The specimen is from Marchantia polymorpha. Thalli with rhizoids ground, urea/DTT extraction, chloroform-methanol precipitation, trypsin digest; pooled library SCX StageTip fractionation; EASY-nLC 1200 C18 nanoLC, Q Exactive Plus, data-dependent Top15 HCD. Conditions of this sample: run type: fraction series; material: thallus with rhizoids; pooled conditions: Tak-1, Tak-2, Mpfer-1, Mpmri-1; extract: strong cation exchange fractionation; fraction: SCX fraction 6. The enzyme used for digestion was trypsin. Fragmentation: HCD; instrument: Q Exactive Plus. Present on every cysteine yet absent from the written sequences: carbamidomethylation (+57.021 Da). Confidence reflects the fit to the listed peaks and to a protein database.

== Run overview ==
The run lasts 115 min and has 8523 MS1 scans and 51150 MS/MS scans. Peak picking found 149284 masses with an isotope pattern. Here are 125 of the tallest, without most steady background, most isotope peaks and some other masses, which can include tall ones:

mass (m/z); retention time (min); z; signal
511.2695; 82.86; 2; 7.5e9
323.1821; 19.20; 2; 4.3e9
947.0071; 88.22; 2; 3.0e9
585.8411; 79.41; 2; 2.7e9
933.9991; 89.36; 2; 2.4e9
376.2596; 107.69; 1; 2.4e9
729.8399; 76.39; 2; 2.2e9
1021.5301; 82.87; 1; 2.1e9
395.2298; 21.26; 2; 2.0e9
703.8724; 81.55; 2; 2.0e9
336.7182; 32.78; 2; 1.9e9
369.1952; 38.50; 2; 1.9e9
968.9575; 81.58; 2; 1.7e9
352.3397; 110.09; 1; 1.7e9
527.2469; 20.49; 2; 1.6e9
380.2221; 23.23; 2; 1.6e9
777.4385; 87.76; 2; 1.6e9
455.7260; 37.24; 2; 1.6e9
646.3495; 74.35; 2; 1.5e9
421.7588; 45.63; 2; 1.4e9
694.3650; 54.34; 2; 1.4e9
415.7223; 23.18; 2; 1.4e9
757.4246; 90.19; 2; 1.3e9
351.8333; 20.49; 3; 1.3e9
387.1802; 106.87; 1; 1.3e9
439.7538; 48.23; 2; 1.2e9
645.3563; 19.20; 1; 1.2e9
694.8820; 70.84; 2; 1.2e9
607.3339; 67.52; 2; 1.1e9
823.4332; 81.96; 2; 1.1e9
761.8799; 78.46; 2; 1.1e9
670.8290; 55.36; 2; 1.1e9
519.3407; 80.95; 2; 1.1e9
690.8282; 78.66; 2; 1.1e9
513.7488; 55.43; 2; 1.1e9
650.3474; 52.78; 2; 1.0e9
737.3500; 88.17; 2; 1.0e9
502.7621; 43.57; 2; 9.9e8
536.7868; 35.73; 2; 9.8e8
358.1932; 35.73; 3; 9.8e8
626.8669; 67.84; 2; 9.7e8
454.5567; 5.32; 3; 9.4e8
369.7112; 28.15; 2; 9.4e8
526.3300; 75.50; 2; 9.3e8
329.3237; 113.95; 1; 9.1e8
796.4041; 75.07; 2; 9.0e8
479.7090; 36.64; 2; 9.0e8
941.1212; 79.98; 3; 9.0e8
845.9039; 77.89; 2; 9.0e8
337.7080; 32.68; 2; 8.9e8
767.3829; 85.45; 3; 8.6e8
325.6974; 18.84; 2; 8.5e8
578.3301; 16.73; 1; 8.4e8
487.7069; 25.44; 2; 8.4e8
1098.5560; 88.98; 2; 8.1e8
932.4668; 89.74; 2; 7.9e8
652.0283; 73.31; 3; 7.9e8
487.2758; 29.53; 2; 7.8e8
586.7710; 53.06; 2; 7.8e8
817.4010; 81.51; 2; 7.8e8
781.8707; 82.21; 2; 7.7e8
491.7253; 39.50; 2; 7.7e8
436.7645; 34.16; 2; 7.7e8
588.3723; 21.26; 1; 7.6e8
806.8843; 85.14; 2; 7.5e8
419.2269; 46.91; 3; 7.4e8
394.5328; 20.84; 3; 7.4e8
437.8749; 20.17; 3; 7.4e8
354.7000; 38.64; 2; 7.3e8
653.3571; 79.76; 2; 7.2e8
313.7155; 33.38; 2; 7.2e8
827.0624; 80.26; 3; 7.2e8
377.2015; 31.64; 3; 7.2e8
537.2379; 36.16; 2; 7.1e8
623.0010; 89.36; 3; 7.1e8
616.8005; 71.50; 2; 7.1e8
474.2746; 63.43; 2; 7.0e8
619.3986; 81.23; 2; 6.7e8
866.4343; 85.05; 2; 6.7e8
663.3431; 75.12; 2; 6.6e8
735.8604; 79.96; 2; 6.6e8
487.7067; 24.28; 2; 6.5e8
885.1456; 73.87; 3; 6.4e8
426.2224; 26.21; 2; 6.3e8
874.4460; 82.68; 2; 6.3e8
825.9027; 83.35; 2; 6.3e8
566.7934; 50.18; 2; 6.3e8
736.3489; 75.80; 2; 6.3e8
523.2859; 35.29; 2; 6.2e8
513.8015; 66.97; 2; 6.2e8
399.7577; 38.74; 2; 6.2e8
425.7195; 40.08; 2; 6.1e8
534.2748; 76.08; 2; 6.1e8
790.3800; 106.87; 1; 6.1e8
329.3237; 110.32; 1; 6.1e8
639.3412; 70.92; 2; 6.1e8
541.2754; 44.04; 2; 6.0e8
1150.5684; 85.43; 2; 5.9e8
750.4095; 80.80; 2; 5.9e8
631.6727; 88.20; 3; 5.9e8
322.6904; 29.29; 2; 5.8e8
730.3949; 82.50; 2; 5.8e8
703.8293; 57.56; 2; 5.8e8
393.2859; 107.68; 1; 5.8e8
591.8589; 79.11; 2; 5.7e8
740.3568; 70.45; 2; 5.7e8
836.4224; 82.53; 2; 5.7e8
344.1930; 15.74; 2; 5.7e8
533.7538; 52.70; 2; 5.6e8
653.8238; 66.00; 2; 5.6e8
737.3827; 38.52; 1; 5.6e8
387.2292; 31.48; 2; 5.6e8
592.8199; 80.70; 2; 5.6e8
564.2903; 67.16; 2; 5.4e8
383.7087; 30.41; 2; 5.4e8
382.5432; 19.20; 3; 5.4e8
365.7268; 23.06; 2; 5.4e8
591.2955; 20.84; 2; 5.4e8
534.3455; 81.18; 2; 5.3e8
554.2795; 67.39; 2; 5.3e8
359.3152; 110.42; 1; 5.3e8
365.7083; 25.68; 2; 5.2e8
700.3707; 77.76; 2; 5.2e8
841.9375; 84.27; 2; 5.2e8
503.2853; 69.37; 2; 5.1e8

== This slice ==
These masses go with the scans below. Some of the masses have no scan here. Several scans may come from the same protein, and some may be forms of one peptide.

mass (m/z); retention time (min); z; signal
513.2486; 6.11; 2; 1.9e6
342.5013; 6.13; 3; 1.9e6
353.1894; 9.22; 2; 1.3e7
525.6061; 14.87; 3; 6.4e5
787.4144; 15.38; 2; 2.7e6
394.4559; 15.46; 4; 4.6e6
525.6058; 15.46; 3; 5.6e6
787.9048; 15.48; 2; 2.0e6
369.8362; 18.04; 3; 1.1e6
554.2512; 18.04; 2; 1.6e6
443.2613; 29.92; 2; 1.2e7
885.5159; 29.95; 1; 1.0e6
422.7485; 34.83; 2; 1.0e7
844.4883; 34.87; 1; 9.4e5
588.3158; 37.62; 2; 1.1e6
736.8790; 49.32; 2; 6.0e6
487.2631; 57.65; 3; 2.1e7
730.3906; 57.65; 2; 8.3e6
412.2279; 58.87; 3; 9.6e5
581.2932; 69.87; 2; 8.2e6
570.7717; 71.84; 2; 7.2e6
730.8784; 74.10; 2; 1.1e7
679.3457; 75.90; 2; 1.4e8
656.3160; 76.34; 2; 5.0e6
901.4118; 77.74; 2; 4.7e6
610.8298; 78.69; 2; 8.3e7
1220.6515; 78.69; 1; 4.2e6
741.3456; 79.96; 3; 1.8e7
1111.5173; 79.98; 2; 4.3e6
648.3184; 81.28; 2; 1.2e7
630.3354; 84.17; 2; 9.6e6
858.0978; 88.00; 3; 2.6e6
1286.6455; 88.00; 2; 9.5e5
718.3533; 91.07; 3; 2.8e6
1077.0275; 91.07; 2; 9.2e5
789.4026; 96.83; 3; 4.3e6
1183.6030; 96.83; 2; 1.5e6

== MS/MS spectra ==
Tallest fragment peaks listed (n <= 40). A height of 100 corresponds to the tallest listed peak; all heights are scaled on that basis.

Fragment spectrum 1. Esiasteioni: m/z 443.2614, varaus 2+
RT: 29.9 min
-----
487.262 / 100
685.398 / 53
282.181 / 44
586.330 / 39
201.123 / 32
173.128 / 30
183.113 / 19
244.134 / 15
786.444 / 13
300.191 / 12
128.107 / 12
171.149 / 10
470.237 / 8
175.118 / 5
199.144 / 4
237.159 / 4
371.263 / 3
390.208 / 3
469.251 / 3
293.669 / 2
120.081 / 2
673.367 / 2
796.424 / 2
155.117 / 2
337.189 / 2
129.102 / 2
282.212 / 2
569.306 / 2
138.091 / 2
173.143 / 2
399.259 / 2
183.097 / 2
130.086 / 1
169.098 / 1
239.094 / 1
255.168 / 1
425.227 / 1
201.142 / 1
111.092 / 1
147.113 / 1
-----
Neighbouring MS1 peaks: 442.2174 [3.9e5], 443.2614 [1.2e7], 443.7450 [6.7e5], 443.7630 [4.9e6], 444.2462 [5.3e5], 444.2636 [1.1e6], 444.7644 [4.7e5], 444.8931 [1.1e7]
Leading candidate: VTVVPTNR
Estimated confidence: secure
Source protein: Protein translocase subunit SecA (Mp_5g09750, A0AAF6BGP6)
Matched peaks: int. VV-CO = 171.149, a2 = 173.128, y1 = 175.118, b2-H2O = 183.113, int. VV = 199.144, b2 = 201.123, y4++ = 244.134, b3-H2O = 282.181, y5++ = 293.669, b3 = 300.191, a4 = 371.263, y3 = 390.208, b4 = 399.259, y4-H2O = 469.251, y4-NH3 = 470.237, y4 = 487.262, y5-NH3 = 569.306, y5 = 586.330, y6 = 685.398, y7 = 786.444

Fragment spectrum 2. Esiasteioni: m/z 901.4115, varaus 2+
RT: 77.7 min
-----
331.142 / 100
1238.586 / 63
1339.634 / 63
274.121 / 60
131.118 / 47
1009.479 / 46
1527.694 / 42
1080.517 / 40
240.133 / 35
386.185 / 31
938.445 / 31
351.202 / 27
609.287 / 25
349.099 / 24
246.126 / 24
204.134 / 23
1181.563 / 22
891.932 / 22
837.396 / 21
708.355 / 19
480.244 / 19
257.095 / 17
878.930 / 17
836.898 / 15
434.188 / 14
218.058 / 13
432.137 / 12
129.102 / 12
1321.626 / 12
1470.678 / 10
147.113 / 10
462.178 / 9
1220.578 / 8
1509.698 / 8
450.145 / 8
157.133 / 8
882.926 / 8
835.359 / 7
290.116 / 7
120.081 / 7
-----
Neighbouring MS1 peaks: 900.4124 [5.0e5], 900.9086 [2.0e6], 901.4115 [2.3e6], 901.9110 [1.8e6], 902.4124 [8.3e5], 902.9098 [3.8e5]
Leading candidate: LCGMTGTAATEVEEFGK isolated at M+1
Estimated confidence: secure
Source protein: Protein translocase subunit SecA (Mp_5g09750, A0AAF6BGP6)
Matched peaks: imm. F = 120.081, y1-H2O = 129.102, y1 = 147.113, y2 = 204.134, int. CG = 218.058, a2 = 246.126, b2 = 274.121, int. GMT = 290.116, b3 = 331.142, int. CGM = 349.099, y3 = 351.202, a4 = 434.188, int. CGMT = 450.145, b4 = 462.178, y4 = 480.244, y5 = 609.287, y6 = 708.355, y16-H2O++ = 835.359, y7 = 837.396, y8 = 938.445, y9 = 1009.479, y10 = 1080.517, y11 = 1181.563, y12-H2O = 1220.578, y12 = 1238.586, y13-H2O = 1321.626, y13 = 1339.634, y14 = 1470.678, y15-H2O = 1509.698, y15 = 1527.694

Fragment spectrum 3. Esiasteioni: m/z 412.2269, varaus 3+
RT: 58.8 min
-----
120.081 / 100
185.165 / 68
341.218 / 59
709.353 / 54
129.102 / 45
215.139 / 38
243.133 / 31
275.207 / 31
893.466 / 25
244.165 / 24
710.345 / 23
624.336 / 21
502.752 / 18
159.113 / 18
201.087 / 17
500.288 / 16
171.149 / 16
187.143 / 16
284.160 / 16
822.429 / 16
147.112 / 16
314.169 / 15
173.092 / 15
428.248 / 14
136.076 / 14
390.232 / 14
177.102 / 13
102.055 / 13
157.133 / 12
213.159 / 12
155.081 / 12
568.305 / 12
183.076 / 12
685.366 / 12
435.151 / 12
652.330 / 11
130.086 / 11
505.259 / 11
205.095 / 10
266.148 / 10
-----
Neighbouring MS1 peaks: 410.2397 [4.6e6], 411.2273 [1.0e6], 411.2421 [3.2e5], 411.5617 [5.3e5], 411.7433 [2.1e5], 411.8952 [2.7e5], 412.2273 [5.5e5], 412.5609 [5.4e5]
Leading candidate: VLEALGFDDKK
Estimated confidence: secure
Source protein: Clp R domain-containing protein (AXG93_1467s1190, A0A176WK36)
Matched peaks: imm. E = 102.055, imm. F = 120.081, y1-H2O = 129.102, y1-NH3 = 130.086, y1 = 147.112, int. EA-CO = 173.092, int. GF-CO = 177.102, int. EA-H2O = 183.076, a2 = 185.165, int. EA = 201.087, int. GF = 205.095, b2 = 213.159, int. LE-CO = 215.139, int. LE = 243.133, y2 = 275.207, int. LEA = 314.169, y3 = 390.232, int. GFDD = 435.151, y9-H2O++ = 502.752, y4 = 505.259, y10++ = 568.305, y5 = 652.330, y6 = 709.353, y7 = 822.429, y8 = 893.466

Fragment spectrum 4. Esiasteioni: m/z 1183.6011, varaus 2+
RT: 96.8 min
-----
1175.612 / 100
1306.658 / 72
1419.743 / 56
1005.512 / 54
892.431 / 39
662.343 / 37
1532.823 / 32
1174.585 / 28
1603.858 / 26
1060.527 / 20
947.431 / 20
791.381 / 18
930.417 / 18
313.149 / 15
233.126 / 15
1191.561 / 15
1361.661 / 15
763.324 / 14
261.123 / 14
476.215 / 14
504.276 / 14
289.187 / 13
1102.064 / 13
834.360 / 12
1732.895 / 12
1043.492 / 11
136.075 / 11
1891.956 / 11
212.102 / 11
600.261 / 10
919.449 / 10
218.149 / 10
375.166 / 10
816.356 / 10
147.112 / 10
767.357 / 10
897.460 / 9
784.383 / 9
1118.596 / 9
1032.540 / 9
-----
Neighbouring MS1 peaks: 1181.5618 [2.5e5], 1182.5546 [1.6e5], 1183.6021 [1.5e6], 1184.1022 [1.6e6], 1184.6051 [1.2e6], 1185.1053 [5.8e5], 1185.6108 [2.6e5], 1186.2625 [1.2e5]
Leading candidate: YPNTGTEALLMGILTEGTSQAAK
Estimated confidence: secure
Source protein: Clp R domain-containing protein (AXG93_1467s1190, A0A176WK36)
Matched peaks: imm. Y = 136.075, y1 = 147.112, int. PN = 212.102, y2 = 218.149, a2 = 233.126, b2 = 261.123, y3 = 289.187, int. PNT = 313.149, b3 = 375.166, b4 = 476.215, y5 = 504.276, int. PNTGTE = 600.261, y7 = 662.343, b7 = 763.324, y8 = 791.381, b8-H2O = 816.356, b8 = 834.360, y9 = 892.431, a9 = 919.449, b9-NH3 = 930.417, b9 = 947.431, y10 = 1005.512, b10-NH3 = 1043.492, b10 = 1060.527, y22++ = 1102.064, y11 = 1118.596, parent-H2O++ = 1174.585, y12 = 1175.612, b11 = 1191.561, y13 = 1306.658, b13 = 1361.661, y14 = 1419.743, y15 = 1532.823, y16 = 1603.858, y17 = 1732.895

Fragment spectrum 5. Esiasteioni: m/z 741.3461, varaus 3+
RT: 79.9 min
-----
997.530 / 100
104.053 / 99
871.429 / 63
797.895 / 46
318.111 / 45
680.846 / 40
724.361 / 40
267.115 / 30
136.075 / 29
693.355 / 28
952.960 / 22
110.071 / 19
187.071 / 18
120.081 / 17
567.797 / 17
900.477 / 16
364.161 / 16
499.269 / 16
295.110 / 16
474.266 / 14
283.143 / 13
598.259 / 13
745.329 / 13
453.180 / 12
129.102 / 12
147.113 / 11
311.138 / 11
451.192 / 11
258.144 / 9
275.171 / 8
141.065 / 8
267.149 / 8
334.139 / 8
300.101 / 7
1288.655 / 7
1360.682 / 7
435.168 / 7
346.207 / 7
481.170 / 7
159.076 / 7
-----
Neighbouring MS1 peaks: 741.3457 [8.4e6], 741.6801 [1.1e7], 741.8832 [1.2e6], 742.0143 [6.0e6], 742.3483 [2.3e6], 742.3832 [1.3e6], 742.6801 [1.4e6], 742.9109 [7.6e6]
Leading candidate: ADMYFFSPEHPPLTDQAQK
Estimated confidence: secure
Source protein: Clp R domain-containing protein (AXG93_1467s1190, A0A176WK36)
Matched peaks: imm. M = 104.053, imm. H = 110.071, imm. F = 120.081, y1-H2O = 129.102, imm. Y = 136.075, y1 = 147.113, a2 = 159.076, b2 = 187.071, y2-NH3 = 258.144, int. MY-CO = 267.115, y2 = 275.171, int. YF-CO = 283.143, int. MY = 295.110, b3-H2O = 300.101, int. YF = 311.138, b3 = 318.111, y3 = 346.207, int. PEH = 364.161, int. SPEH = 451.192, a4 = 453.180, y4 = 474.266, b4 = 481.170, y9++ = 499.269, y10++ = 567.797, y12++ = 680.846, y13++ = 724.361, y14++ = 797.895, y15++ = 871.429, y8 = 900.477, y16++ = 952.960, y9 = 997.530, y12 = 1360.682

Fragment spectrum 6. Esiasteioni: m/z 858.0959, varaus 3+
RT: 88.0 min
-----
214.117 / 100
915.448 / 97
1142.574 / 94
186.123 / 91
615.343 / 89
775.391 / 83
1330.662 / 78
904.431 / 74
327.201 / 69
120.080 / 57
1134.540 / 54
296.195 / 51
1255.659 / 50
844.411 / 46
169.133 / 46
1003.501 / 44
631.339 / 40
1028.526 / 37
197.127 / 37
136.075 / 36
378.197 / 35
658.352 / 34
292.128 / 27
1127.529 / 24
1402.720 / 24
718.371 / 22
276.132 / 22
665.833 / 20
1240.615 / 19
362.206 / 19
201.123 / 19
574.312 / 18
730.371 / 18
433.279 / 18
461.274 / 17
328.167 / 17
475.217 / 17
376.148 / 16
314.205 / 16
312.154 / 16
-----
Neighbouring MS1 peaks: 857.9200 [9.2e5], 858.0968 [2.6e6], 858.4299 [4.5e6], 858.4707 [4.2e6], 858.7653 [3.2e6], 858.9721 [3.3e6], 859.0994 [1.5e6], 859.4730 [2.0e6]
Leading candidate: NVIYSVYQFQPVMVEGSGPVSGSK
Estimated confidence: probable
Source protein: Protein translocase subunit SecA (Mp_5g09750, A0AAF6BGP6)
Matched peaks: imm. F = 120.080, imm. Y = 136.075, int. PV-CO = 169.133, a2 = 186.123, int. PV = 197.127, b2 = 214.117, int. QF = 276.132, int. YQ = 292.128, b3 = 327.201, int. PVM = 328.167, y4 = 378.197, y6 = 574.312, y7 = 631.339, b6-H2O = 658.352, y14++ = 665.833, y8 = 718.371, y9 = 775.391, y10 = 904.431, y11 = 1003.501, y12 = 1134.540, y14 = 1330.662
Likely interfering peptide: VTLFLNLANDPTIER/2 at m/z 858.47, with b2 = 201.123, b3 = 314.205, b4 = 461.274, y5 = 615.343, y6 = 730.371, y7 = 844.411, y8 = 915.448, y9 = 1028.526, y10 = 1142.574, y11 = 1255.659, y12 = 1402.720

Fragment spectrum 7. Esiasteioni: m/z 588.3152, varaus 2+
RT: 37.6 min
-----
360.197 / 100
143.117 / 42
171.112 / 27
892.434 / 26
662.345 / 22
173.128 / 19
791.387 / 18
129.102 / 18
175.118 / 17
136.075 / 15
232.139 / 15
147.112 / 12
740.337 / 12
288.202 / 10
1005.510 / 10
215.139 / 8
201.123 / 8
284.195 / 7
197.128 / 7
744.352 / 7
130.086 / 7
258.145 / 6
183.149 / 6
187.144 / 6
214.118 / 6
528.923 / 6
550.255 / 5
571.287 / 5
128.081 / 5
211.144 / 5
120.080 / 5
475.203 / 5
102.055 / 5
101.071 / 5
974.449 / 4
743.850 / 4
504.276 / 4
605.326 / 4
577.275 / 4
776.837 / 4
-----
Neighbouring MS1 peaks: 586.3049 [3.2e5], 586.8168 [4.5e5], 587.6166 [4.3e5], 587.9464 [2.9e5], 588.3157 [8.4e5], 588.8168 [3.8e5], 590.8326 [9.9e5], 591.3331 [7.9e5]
Relative to scan 4, the neutral mass is about 1190.57 Da lighter. The peaks in common include scan 4's y1, y5, y7, y8, y9 and y10.
Leading candidate: GILTEGTSQAAK
Estimated confidence: secure
Source protein: Clp R domain-containing protein (AXG93_1467s1190, A0A176WK36)
Matched peaks: imm. Q = 101.071, imm. E = 102.055, y1-H2O = 129.102, y1-NH3 = 130.086, a2 = 143.117, y1 = 147.112, b2 = 171.112, y2-NH3 = 201.123, b3 = 284.195, y5 = 504.276, y6 = 605.326, y7 = 662.345, y8 = 791.387, y9 = 892.434, y10 = 1005.510

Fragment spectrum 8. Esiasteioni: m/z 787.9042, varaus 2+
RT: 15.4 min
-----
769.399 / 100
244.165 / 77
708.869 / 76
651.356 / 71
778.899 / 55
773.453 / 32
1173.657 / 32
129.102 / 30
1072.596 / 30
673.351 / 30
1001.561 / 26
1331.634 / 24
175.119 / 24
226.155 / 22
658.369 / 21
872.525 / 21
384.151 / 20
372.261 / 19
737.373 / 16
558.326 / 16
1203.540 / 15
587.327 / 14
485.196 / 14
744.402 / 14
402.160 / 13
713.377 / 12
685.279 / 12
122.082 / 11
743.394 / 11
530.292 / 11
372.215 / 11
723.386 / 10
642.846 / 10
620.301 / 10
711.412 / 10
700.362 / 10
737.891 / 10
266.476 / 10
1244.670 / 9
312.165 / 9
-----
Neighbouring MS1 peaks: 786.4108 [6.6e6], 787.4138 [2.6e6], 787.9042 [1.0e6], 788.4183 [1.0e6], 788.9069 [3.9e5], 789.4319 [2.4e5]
Leading candidate: TGN(+0.98)GATAEVSKGEKPK
Estimated confidence: secure
Source protein: Protein translocase subunit SecA (Mp_5g09750, A0AAF6BGP6)
Matched peaks: y1-H2O = 129.102, y2-H2O = 226.155, y2 = 244.165, y3 = 372.261, b5-H2O = 384.151, b5 = 402.160, b6-H2O = 485.196, y5 = 558.326, y11++ = 587.327, y13-NH3++ = 642.846, y13++ = 651.356, b8-H2O = 685.279, y14-NH3++ = 700.362, y14++ = 708.869, y15++ = 737.373, y7 = 773.453, parent-H2O++ = 778.899, y8 = 872.525, y9 = 1001.561, y10 = 1072.596, y11 = 1173.657, b13 = 1203.540, y12 = 1244.670, b14 = 1331.634

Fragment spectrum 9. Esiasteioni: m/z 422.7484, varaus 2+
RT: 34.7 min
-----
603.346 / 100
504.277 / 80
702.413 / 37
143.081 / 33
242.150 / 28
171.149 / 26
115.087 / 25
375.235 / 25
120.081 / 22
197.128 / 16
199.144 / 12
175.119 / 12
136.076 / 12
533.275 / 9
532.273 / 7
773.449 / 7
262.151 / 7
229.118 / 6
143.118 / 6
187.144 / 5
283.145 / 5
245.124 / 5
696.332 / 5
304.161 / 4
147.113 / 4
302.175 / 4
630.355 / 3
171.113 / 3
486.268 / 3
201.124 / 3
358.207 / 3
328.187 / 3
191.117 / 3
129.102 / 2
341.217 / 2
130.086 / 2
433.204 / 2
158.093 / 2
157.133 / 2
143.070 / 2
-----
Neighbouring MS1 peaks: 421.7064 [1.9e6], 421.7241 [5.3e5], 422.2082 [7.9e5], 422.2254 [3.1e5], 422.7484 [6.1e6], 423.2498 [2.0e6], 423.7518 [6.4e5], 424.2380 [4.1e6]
Leading candidate: AAVVEISR
Estimated confidence: secure
Source protein: Protein translocase subunit SecA (Mp_5g09750, A0AAF6BGP6)
Matched peaks: a2 = 115.087, b2 = 143.081, int. AV-CO = 143.118, y1-NH3 = 158.093, int. AV = 171.113, int. VV-CO = 171.149, y1 = 175.119, int. VV = 199.144, int. IS = 201.124, int. VE = 229.118, b3 = 242.150, y2-NH3 = 245.124, y2 = 262.151, y5++ = 302.175, int. VVE = 328.187, b4 = 341.217, y3-NH3 = 358.207, y3 = 375.235, y4-H2O = 486.268, y4 = 504.277, y5 = 603.346, y6 = 702.413, y7 = 773.449

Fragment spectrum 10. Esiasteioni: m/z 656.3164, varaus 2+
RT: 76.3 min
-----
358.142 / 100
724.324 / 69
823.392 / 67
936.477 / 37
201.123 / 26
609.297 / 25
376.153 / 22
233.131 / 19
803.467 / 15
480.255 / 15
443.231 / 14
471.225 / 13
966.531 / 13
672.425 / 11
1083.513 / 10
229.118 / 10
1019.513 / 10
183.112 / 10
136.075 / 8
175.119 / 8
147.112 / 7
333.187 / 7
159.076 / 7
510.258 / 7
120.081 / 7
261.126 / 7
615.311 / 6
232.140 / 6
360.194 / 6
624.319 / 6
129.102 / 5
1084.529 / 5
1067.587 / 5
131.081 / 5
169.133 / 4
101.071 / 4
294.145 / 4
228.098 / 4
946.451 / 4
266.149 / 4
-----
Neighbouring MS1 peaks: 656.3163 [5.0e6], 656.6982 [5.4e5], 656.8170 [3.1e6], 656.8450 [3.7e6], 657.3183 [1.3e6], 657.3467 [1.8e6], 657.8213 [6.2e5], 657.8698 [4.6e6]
Leading candidate: EVM(+15.99)IVDEFTGR
Estimated confidence: secure
Source protein: Protein translocase subunit SecA (Mp_5g09750, A0AAF6BGP6)
Matched peaks: imm. F = 120.081, int. TG-CO = 131.081, int. TG = 159.076, y1 = 175.119, a2 = 201.123, b2 = 229.118, y2 = 232.140, int. M(+15.99)I-CO = 233.131, int. M(+15.99)I = 261.126, y3 = 333.187, b3-H2O = 358.142, int. VM(+15.99)I = 360.194, b3 = 376.153, b4-H2O = 471.225, y4 = 480.255, y5 = 609.297, parent-CH4SO++ = 624.319, y6 = 724.324, y7 = 823.392, y8 = 936.477, y9-CH4SO = 1019.513, y9 = 1083.513

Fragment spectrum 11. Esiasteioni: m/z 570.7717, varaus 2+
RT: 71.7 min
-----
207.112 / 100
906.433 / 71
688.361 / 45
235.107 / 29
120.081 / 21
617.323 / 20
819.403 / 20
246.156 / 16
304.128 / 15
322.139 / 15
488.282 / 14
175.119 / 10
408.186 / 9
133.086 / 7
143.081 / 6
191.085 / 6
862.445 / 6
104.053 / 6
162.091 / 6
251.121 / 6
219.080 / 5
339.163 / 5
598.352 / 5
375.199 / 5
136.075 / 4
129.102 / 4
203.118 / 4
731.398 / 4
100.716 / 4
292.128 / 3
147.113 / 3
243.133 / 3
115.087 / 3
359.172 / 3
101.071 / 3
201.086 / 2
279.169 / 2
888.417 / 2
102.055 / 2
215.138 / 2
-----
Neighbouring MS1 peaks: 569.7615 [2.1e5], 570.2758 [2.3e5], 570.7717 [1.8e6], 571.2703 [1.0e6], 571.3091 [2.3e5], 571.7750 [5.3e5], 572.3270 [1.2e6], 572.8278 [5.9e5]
Leading candidate: SFSMAELEAR
Estimated confidence: secure
Source protein: Clp R domain-containing protein (AXG93_1467s1190, A0A176WK36)
Matched peaks: imm. E = 102.055, imm. M = 104.053, imm. F = 120.081, y1 = 175.119, int. SM-CO = 191.085, int. AE = 201.086, a2 = 207.112, int. EL-CO = 215.138, int. SM = 219.080, b2 = 235.107, int. EL = 243.133, y2 = 246.156, b3-H2O = 304.128, b3 = 322.139, y3 = 375.199, y4 = 488.282, y5 = 617.323, y6 = 688.361, y7 = 819.403, y8-H2O = 888.417, y8 = 906.433

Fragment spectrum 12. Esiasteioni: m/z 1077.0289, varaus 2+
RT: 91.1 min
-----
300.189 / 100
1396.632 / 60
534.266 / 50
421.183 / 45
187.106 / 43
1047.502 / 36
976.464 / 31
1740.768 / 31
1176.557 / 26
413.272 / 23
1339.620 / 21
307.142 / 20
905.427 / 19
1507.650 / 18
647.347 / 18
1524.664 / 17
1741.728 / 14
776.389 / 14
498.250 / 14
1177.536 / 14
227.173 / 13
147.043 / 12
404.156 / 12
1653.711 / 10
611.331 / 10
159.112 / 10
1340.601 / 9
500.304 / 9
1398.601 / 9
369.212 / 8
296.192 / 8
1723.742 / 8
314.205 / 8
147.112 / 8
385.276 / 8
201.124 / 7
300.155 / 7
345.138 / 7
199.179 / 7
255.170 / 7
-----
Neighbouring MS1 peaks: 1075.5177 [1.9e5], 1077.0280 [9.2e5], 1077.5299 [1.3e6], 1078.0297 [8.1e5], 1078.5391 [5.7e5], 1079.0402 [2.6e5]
Leading candidate: SVLLSEQGYEAAEEILNCK
Estimated confidence: secure
Source protein: Protein translocase subunit SecA (Mp_5g09750, A0AAF6BGP6)
Matched peaks: y1 = 147.112, a2 = 159.112, b2 = 187.106, int. LL-CO = 199.179, int. LS = 201.124, int. LL = 227.173, int. LLS-H2O = 296.192, b3 = 300.189, y2 = 307.142, int. LLS = 314.205, int. SEQ = 345.138, a4 = 385.276, y3-NH3 = 404.156, b4 = 413.272, y3 = 421.183, b5 = 500.304, y4 = 534.266, b6-H2O = 611.331, y5 = 647.347, y6 = 776.389, y7 = 905.427, y8 = 976.464, y9 = 1047.502, y10 = 1176.557, y11 = 1339.620, y12 = 1396.632, y13-NH3 = 1507.650, y13 = 1524.664, y14 = 1653.711, y15-NH3 = 1723.742, y15 = 1740.768

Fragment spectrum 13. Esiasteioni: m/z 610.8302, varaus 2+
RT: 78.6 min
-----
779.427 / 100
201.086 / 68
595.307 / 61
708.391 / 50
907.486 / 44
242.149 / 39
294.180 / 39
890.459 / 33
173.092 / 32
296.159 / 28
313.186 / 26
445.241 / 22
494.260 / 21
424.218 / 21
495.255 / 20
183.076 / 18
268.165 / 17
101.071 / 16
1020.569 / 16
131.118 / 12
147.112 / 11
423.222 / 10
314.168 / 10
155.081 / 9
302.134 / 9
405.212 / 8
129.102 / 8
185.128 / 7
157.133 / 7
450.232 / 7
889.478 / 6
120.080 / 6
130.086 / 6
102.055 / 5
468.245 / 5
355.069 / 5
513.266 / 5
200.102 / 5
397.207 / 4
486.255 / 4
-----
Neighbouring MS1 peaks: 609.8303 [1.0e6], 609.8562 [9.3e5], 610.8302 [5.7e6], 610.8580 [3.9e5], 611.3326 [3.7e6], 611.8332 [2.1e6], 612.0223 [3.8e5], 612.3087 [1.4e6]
Leading candidate: EALQAITAEFK
Estimated confidence: secure
Source protein: Protein translocase subunit SecA (Mp_5g09750, A0AAF6BGP6)
Matched peaks: imm. Q = 101.071, a1 = 102.055, imm. F = 120.080, y1-H2O = 129.102, y1-NH3 = 130.086, y1 = 147.112, int. AL-CO = 157.133, a2 = 173.092, b2-H2O = 183.076, int. AL = 185.128, int. QA = 200.102, b2 = 201.086, int. LQ = 242.149, y2 = 294.180, b3-H2O = 296.159, int. TAE = 302.134, int. ALQ = 313.186, b3 = 314.168, y3-H2O = 405.212, y3 = 423.222, b4-H2O = 424.218, y8-H2O++ = 445.241, y4 = 494.260, b5-H2O = 495.255, b5 = 513.266, y5 = 595.307, y6 = 708.391, y7 = 779.427, y8-H2O = 889.478, y8-NH3 = 890.459, y8 = 907.486, y9 = 1020.569

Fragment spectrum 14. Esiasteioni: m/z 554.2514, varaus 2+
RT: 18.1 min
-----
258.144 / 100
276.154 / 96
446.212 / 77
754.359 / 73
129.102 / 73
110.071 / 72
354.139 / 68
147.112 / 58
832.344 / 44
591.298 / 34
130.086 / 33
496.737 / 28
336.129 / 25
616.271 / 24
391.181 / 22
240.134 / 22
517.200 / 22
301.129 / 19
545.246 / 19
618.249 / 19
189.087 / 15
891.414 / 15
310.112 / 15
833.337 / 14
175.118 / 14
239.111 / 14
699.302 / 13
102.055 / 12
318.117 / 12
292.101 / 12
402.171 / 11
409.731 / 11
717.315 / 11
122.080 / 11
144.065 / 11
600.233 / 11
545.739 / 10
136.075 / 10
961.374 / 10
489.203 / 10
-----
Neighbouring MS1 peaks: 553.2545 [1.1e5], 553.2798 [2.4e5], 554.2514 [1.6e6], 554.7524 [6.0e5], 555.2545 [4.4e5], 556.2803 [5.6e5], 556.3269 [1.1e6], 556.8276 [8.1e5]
Leading candidate: DTHYTVDEK
Estimated confidence: secure
Source protein: Protein translocase subunit SecA (Mp_5g09750, A0AAF6BGP6)
Matched peaks: imm. E = 102.055, imm. H = 110.071, y1-H2O = 129.102, y1-NH3 = 130.086, imm. Y = 136.075, y1 = 147.112, a2 = 189.087, int. TH = 239.111, y2-H2O = 258.144, y2 = 276.154, int. HY = 301.129, b3-H2O = 336.129, b3 = 354.139, y3 = 391.181, y7++ = 446.212, y8++ = 496.737, b4 = 517.200, parent-H2O++ = 545.246, parent-NH3++ = 545.739, y5 = 591.298, b5-H2O = 600.233, b5 = 618.249, b6-H2O = 699.302, b6 = 717.315, y6 = 754.359, b7 = 832.344, y7 = 891.414

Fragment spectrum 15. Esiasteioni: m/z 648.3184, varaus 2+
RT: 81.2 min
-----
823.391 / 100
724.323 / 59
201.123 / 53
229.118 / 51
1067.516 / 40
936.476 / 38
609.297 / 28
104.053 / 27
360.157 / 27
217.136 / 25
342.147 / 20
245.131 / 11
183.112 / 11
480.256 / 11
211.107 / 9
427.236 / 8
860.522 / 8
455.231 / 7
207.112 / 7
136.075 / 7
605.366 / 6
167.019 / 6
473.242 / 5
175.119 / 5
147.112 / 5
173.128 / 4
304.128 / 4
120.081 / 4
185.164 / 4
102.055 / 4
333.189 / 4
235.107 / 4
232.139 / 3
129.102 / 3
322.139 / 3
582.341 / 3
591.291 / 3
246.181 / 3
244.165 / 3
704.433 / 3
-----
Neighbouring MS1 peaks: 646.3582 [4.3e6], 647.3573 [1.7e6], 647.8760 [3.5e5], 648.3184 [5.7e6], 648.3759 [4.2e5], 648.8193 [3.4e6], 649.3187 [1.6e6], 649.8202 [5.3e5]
Compared with scan 10, this peptide measures about 16.00 Da lighter. The peaks in common include that scan's y1, y2, y3, y4, y5, y6, y7 and y8. Moved by the same mass: that scan's b3 to 360.157, y9 to 1067.516.
Leading candidate: EVMIVDEFTGR
Estimated confidence: secure
Source protein: Protein translocase subunit SecA (Mp_5g09750, A0AAF6BGP6)
Matched peaks: a1 = 102.055, imm. M = 104.053, imm. F = 120.081, y1 = 175.119, a2 = 201.123, b2-H2O = 211.107, int. MI-CO = 217.136, b2 = 229.118, y2 = 232.139, int. MI = 245.131, y3 = 333.189, b3-H2O = 342.147, b3 = 360.157, b4-H2O = 455.231, b4 = 473.242, y4 = 480.256, y5-H2O = 591.291, y5 = 609.297, y6 = 724.323, y7 = 823.391, y8 = 936.476, y9 = 1067.516

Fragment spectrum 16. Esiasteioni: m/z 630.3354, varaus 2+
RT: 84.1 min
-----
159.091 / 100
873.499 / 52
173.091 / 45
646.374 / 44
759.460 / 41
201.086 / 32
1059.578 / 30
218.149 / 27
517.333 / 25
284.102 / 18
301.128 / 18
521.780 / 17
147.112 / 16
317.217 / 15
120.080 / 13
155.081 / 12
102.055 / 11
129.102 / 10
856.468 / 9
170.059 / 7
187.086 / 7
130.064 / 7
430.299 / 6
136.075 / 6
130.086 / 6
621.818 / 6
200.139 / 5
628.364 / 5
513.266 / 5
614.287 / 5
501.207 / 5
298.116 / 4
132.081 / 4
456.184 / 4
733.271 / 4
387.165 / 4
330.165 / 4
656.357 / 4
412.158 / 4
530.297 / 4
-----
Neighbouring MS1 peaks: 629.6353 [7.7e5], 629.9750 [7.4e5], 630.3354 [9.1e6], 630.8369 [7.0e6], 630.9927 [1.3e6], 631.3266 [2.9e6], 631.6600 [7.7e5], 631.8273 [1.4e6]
Leading candidate: AEWNLESLVAK
Estimated confidence: secure
Source protein: Protein translocase subunit SecA (Mp_5g09750, A0AAF6BGP6)
Matched peaks: imm. E = 102.055, y1-H2O = 129.102, y1-NH3 = 130.086, y1 = 147.112, imm. W = 159.091, a2 = 173.091, y2-H2O = 200.139, b2 = 201.086, y2 = 218.149, int. WN = 301.128, y3 = 317.217, int. LES = 330.165, b3 = 387.165, y4 = 430.299, b4 = 501.207, y5 = 517.333, y9-NH3++ = 521.780, y9++ = 530.297, b5 = 614.287, parent-NH3++ = 621.818, y6-H2O = 628.364, y6 = 646.374, y7 = 759.460, y8-NH3 = 856.468, y8 = 873.499, y9 = 1059.578

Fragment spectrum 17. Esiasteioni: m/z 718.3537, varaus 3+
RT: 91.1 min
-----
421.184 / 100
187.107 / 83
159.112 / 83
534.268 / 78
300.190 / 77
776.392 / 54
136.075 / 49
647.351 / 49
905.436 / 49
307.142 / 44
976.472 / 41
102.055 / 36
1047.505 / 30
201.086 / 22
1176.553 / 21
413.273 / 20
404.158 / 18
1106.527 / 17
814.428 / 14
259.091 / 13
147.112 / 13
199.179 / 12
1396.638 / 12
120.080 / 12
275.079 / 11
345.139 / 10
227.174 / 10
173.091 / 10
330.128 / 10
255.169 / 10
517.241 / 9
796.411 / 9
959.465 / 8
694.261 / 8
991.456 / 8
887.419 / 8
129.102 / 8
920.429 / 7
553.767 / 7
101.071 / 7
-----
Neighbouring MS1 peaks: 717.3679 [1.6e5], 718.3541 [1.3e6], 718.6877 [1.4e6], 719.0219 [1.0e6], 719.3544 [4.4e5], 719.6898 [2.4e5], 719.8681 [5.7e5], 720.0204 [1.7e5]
The same neutral mass as scan 12, in a different charge state and at about the same time. The peaks in common include scan 12's y4, y5, y6, y7, y8, y9, y10 and y12.
Leading candidate: SVLLSEQGYEAAEEILNCK
Estimated confidence: secure
Source protein: Protein translocase subunit SecA (Mp_5g09750, A0AAF6BGP6)
Matched peaks: imm. Q = 101.071, imm. E = 102.055, y1-H2O = 129.102, imm. Y = 136.075, y1 = 147.112, a2 = 159.112, int. EA-CO = 173.091, b2 = 187.107, int. LL-CO = 199.179, int. EA = 201.086, int. LL = 227.174, int. EE = 259.091, int. NC = 275.079, b3 = 300.190, y2 = 307.142, int. AEE = 330.128, int. SEQ = 345.139, y3-NH3 = 404.158, b4 = 413.273, y3 = 421.184, y4-NH3 = 517.241, y4 = 534.268, y5 = 647.351, y6 = 776.392, b8-H2O = 796.411, b8 = 814.428, y7-H2O = 887.419, y7 = 905.436, y8 = 976.472, y9 = 1047.505, b10 = 1106.527, y10 = 1176.553, y12 = 1396.638

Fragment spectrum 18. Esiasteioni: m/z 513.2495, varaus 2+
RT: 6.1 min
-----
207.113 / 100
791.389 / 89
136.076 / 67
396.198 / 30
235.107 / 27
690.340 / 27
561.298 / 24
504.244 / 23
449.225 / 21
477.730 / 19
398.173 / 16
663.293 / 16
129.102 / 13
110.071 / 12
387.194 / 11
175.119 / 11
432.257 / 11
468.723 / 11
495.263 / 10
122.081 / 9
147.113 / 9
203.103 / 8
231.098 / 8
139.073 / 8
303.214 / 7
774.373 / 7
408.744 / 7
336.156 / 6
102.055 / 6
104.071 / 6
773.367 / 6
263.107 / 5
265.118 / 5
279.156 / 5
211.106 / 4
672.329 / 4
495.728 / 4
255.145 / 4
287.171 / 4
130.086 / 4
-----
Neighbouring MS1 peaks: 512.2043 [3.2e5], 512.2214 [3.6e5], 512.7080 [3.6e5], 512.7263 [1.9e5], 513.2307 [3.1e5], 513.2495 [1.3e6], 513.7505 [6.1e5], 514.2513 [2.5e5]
Leading candidate: AYTEEERK
Estimated confidence: secure
Source protein: Protein translocase subunit SecA (Mp_5g09750, A0AAF6BGP6)
Matched peaks: imm. E = 102.055, y1-H2O = 129.102, y1-NH3 = 130.086, imm. Y = 136.076, y1 = 147.113, int. TE-CO = 203.103, a2 = 207.113, int. TE = 231.098, b2 = 235.107, int. YT = 265.118, y2 = 303.214, b3 = 336.156, y6-H2O++ = 387.194, y6++ = 396.198, y3 = 432.257, y7-H2O++ = 468.723, y7++ = 477.730, parent-H2O++ = 504.244, y4 = 561.298, y5-H2O = 672.329, y5 = 690.340, y6 = 791.389

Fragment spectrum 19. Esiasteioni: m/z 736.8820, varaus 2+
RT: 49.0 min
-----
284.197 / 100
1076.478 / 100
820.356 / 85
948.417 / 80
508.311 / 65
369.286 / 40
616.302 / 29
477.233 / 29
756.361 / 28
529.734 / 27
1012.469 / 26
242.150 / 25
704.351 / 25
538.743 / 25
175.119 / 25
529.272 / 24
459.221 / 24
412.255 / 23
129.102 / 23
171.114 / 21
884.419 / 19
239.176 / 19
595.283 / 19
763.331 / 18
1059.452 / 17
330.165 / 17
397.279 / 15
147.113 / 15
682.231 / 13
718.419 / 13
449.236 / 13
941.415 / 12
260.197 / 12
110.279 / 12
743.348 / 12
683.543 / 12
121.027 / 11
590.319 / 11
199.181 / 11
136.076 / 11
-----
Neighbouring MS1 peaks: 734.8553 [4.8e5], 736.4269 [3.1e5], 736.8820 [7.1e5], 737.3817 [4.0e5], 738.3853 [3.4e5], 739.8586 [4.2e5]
Leading candidate: IGLIQQGM(+15.99)SPQER
Estimated confidence: secure
Source protein: Protein translocase subunit SecA (Mp_5g09750, A0AAF6BGP6)
Matched peaks: b2 = 171.114, y1 = 175.119, int. IQ = 242.150, b3 = 284.197, a4 = 369.286, b4 = 397.279, int. GLIQ = 412.255, b5-NH3 = 508.311, y4 = 529.272, y9-H2O++ = 529.734, y9++ = 538.743, y10++ = 595.283, y5 = 616.302, y7-CH4SO = 756.361, y6 = 763.331, y7 = 820.356, y8-CH4SO = 884.419, y8 = 948.417, y9-NH3 = 1059.452, y9 = 1076.478

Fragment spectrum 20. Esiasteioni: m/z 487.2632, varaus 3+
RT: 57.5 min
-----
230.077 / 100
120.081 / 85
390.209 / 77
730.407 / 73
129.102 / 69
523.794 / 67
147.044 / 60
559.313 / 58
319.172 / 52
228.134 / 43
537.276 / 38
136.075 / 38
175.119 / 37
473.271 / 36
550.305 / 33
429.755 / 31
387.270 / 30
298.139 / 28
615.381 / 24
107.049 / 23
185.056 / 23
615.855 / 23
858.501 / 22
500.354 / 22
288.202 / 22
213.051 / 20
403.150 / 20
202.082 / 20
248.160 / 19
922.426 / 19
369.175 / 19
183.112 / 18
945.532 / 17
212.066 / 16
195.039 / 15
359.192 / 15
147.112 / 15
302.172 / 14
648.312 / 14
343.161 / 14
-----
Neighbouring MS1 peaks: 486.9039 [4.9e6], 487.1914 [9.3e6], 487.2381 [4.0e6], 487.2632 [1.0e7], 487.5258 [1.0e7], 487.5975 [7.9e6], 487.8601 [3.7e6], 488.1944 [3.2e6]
Leading candidate: DNLATSKDDLVLR
Estimated confidence: secure
Source protein: Protein translocase subunit SecA (Mp_5g09750, A0AAF6BGP6)
Matched peaks: y1 = 175.119, a2 = 202.082, b2-H2O = 212.066, b2-NH3 = 213.051, int. NL = 228.134, b2 = 230.077, y2 = 288.202, b3 = 343.161, y3 = 387.270, y7++ = 429.755, y8++ = 473.271, y4 = 500.354, y9++ = 523.794, y10-H2O++ = 550.305, y10++ = 559.313, y5 = 615.381, y11++ = 615.855, y6 = 730.407, y7 = 858.501, y8 = 945.532
Likely interfering peptide: LDAHLEDQFASGR/3 at m/z 486.90, with y3 = 319.172, y4 = 390.209, y5 = 537.276, b8 = 922.426

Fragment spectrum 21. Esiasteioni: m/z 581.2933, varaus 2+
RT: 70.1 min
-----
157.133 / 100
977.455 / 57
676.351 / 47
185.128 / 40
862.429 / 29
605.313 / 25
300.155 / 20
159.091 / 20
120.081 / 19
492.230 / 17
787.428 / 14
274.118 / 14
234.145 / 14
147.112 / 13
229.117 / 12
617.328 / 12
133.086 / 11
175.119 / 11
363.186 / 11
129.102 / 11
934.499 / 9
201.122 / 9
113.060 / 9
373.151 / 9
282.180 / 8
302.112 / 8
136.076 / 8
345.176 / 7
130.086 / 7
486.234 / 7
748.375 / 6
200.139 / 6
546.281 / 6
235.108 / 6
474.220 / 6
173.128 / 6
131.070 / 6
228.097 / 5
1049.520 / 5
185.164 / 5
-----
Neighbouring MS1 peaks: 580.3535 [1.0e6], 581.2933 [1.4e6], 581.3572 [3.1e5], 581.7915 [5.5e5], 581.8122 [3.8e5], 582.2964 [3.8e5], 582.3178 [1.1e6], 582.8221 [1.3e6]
Leading candidate: ALDWAIEESK
Estimated confidence: secure
Source protein: Clp R domain-containing protein (AXG93_1467s1190, A0A176WK36)
Matched peaks: y1-H2O = 129.102, y1-NH3 = 130.086, y1 = 147.112, a2 = 157.133, imm. W = 159.091, b2 = 185.128, int. LD-CO = 201.122, int. LD = 229.117, y2 = 234.145, int. DW-CO = 274.118, b3 = 300.155, int. DW = 302.112, y3-H2O = 345.176, y3 = 363.186, int. DWA = 373.151, y4-H2O = 474.220, b4 = 486.234, y4 = 492.230, y5 = 605.313, y6 = 676.351, y7 = 862.429, y8 = 977.455

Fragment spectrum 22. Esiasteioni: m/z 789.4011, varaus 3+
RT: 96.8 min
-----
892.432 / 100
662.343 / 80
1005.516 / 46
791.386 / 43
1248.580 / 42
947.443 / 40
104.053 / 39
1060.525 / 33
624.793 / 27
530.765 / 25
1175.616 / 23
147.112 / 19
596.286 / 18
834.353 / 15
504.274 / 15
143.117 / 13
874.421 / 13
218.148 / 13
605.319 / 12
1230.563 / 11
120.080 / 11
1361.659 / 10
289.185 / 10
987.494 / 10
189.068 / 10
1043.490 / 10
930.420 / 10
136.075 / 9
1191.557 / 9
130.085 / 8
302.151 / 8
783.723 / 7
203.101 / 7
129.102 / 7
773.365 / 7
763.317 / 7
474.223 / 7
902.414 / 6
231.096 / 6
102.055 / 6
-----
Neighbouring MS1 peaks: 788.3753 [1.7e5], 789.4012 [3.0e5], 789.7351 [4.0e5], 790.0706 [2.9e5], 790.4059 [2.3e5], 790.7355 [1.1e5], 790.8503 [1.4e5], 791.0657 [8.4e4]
The same neutral mass as scan 4, at another charge and at about the same time. Recurring here: that scan's y2, y3, y5, y7, y8, y9, y10 and y12.
Leading candidate: YPNTGTEALLMGILTEGTSQAAK
Estimated confidence: secure
Source protein: Clp R domain-containing protein (AXG93_1467s1190, A0A176WK36)
Matched peaks: imm. E = 102.055, imm. M = 104.053, y1-H2O = 129.102, y1-NH3 = 130.085, imm. Y = 136.075, y1 = 147.112, int. MG = 189.068, int. TE-CO = 203.101, y2 = 218.148, int. TE = 231.096, y3 = 289.185, int. LMG = 302.151, y5 = 504.274, y6 = 605.319, y7 = 662.343, b7 = 763.317, y8-H2O = 773.365, parent-NH3+++ = 783.723, y8 = 791.386, b8 = 834.353, y9-H2O = 874.421, y9 = 892.432, b9-NH3 = 930.420, b9 = 947.443, y10-H2O = 987.494, y10 = 1005.516, b10-NH3 = 1043.490, b10 = 1060.525, y12 = 1175.616, b11 = 1191.557, b12-H2O = 1230.563, b12 = 1248.580, b13 = 1361.659

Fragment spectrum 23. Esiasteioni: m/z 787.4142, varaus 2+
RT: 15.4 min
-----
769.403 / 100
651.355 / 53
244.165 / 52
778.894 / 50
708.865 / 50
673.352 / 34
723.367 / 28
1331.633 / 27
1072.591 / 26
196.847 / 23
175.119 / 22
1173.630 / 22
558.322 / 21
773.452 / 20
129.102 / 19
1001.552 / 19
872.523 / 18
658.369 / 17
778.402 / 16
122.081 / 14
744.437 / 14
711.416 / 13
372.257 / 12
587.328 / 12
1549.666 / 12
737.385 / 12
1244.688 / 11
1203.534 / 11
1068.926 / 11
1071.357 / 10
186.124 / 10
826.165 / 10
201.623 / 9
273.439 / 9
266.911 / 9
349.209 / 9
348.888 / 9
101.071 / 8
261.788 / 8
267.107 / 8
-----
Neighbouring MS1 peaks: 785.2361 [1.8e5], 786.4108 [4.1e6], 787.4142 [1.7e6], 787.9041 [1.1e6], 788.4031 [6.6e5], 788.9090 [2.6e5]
Compared with scan 8, this peptide measures about 0.98 Da lighter. Recurring here: that scan's y5, y7, y8, y9, y10, y11++, y12 and y13++.
Leading candidate: TGNGATAEVSKGEKPK
Estimated confidence: secure
Source protein: Protein translocase subunit SecA (Mp_5g09750, A0AAF6BGP6)
Matched peaks: y1-H2O = 129.102, y2 = 244.165, y3 = 372.257, y5 = 558.322, y11++ = 587.328, y13++ = 651.355, y7 = 773.452, parent-H2O++ = 778.402, parent-NH3++ = 778.894, y8 = 872.523, y9 = 1001.552, y10 = 1072.591, y11 = 1173.630, y12 = 1244.688

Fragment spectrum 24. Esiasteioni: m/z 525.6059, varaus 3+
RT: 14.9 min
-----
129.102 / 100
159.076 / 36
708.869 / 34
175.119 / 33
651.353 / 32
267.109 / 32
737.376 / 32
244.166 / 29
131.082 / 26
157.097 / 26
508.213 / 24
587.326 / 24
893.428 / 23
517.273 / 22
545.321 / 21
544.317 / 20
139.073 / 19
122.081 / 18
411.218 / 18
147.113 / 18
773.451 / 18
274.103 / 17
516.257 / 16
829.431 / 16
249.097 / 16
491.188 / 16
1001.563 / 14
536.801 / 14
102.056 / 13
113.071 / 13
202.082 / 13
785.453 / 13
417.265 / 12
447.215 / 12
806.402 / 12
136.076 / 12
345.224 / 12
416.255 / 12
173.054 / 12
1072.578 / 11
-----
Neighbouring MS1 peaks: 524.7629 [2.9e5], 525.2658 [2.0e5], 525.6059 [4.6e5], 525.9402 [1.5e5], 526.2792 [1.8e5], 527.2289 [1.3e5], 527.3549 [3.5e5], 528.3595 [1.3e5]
The same neutral mass as scan 8, in a different charge state and at about the same time. Shared peaks include scan 8's y2, y7, y9, y11++, y13++, y14++ and y15++.
Leading candidate: TGN(+0.98)GATAEVSKGEKPK
Estimated confidence: secure
Source protein: Protein translocase subunit SecA (Mp_5g09750, A0AAF6BGP6)
Matched peaks: imm. E = 102.056, y1-H2O = 129.102, a2 = 131.082, y1 = 147.113, b2 = 159.076, y2 = 244.166, b3 = 274.103, y10++ = 536.801, y11++ = 587.326, y13++ = 651.353, y14++ = 708.869, y15++ = 737.376, y7 = 773.451, y9 = 1001.563

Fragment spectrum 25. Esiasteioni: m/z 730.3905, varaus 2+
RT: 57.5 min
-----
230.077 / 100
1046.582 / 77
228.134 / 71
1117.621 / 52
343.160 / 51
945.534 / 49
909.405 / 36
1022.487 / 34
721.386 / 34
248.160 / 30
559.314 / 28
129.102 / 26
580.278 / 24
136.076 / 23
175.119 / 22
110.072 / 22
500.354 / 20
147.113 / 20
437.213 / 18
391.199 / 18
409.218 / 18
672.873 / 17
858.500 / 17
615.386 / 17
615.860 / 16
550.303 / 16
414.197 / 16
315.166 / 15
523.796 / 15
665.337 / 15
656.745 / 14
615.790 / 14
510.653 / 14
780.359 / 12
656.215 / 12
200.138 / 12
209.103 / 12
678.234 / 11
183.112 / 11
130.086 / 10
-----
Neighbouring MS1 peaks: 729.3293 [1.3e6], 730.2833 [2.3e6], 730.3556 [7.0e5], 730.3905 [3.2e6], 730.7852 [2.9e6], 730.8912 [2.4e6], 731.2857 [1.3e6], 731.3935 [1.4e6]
The same neutral mass as scan 20, in a different charge state and at about the same time. The peaks in common include scan 20's y1, y4, y5, y7, y8, y9++, y10++ and y11++.
Leading candidate: DNLATSKDDLVLR
Estimated confidence: secure
Source protein: Protein translocase subunit SecA (Mp_5g09750, A0AAF6BGP6)
Matched peaks: y1 = 175.119, int. NL-CO = 200.138, int. NL = 228.134, b2 = 230.077, a3 = 315.166, b3 = 343.160, b4 = 414.197, y4 = 500.354, y9++ = 523.796, y10-H2O++ = 550.303, y10++ = 559.314, y5 = 615.386, y11++ = 615.860, y12++ = 672.873, parent-H2O++ = 721.386, y7 = 858.500, y8 = 945.534, y9 = 1046.582, y10 = 1117.621

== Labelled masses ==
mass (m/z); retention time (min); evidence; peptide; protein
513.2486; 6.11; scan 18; AYTEEERK; Protein translocase subunit SecA (A0AAF6BGP6)
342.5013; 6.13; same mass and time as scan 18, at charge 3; AYTEEERK; Protein translocase subunit SecA (A0AAF6BGP6)
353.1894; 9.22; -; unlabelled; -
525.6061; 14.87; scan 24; TGN(+0.98)GATAEVSKGEKPK; Protein translocase subunit SecA (A0AAF6BGP6)
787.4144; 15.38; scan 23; TGNGATAEVSKGEKPK; Protein translocase subunit SecA (A0AAF6BGP6)
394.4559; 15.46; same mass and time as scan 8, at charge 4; TGN(+0.98)GATAEVSKGEKPK; Protein translocase subunit SecA (A0AAF6BGP6)
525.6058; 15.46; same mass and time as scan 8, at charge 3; TGN(+0.98)GATAEVSKGEKPK; Protein translocase subunit SecA (A0AAF6BGP6)
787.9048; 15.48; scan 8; TGN(+0.98)GATAEVSKGEKPK; Protein translocase subunit SecA (A0AAF6BGP6)
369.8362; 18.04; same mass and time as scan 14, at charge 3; DTHYTVDEK; Protein translocase subunit SecA (A0AAF6BGP6)
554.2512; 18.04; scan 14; DTHYTVDEK; Protein translocase subunit SecA (A0AAF6BGP6)
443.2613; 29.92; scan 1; VTVVPTNR; Protein translocase subunit SecA (A0AAF6BGP6)
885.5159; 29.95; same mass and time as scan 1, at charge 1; VTVVPTNR; Protein translocase subunit SecA (A0AAF6BGP6)
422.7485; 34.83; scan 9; AAVVEISR; Protein translocase subunit SecA (A0AAF6BGP6)
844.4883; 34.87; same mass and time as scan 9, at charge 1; AAVVEISR; Protein translocase subunit SecA (A0AAF6BGP6)
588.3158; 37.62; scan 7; GILTEGTSQAAK; Clp R domain-containing protein (A0A176WK36)
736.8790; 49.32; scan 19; IGLIQQGM(+15.99)SPQER; Protein translocase subunit SecA (A0AAF6BGP6)
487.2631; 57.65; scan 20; DNLATSKDDLVLR; Protein translocase subunit SecA (A0AAF6BGP6)
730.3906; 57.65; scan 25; DNLATSKDDLVLR; Protein translocase subunit SecA (A0AAF6BGP6)
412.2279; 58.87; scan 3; VLEALGFDDKK; Clp R domain-containing protein (A0A176WK36)
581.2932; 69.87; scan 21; ALDWAIEESK; Clp R domain-containing protein (A0A176WK36)
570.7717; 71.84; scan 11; SFSMAELEAR; Clp R domain-containing protein (A0A176WK36)
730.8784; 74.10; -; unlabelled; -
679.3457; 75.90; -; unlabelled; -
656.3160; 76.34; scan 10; EVM(+15.99)IVDEFTGR; Protein translocase subunit SecA (A0AAF6BGP6)
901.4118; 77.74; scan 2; LCGMTGTAATEVEEFGK isolated at M+1; Protein translocase subunit SecA (A0AAF6BGP6)
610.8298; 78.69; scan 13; EALQAITAEFK; Protein translocase subunit SecA (A0AAF6BGP6)
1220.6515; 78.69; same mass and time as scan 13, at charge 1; EALQAITAEFK; Protein translocase subunit SecA (A0AAF6BGP6)
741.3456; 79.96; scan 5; ADMYFFSPEHPPLTDQAQK; Clp R domain-containing protein (A0A176WK36)
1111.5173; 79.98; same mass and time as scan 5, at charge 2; ADMYFFSPEHPPLTDQAQK; Clp R domain-containing protein (A0A176WK36)
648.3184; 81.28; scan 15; EVMIVDEFTGR; Protein translocase subunit SecA (A0AAF6BGP6)
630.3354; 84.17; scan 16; AEWNLESLVAK; Protein translocase subunit SecA (A0AAF6BGP6)
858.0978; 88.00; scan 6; NVIYSVYQFQPVMVEGSGPVSGSK; Protein translocase subunit SecA (A0AAF6BGP6)
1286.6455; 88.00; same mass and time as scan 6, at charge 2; NVIYSVYQFQPVMVEGSGPVSGSK; Protein translocase subunit SecA (A0AAF6BGP6)
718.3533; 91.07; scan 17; SVLLSEQGYEAAEEILNCK; Protein translocase subunit SecA (A0AAF6BGP6)
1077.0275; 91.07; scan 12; SVLLSEQGYEAAEEILNCK; Protein translocase subunit SecA (A0AAF6BGP6)
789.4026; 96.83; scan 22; YPNTGTEALLMGILTEGTSQAAK; Clp R domain-containing protein (A0A176WK36)
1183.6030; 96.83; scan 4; YPNTGTEALLMGILTEGTSQAAK; Clp R domain-containing protein (A0A176WK36)

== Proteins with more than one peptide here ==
- Scans 1, 2, 6, 8, 9, 10, 12, 13, 14, 15, 16, 17, 18, 19, 20, 23, 24 and 25: 13 peptides of Protein translocase subunit SecA (Mp_5g09750, A0AAF6BGP6). These scans cover residues 257-269, 292-304, 352-360, 363-381, 416-426, 471-487, 493-500, 521-528, 706-724, 876-886, 1001-1024 and 1030-1045 of its 1058 residues.
- Scans 3, 4, 5, 7, 11, 21 and 22: 6 peptides of Clp R domain-containing protein (AXG93_1467s1190, A0A176WK36). These scans cover residues 113-122, 126-148, 171-199 and 227-237 of its 251 residues.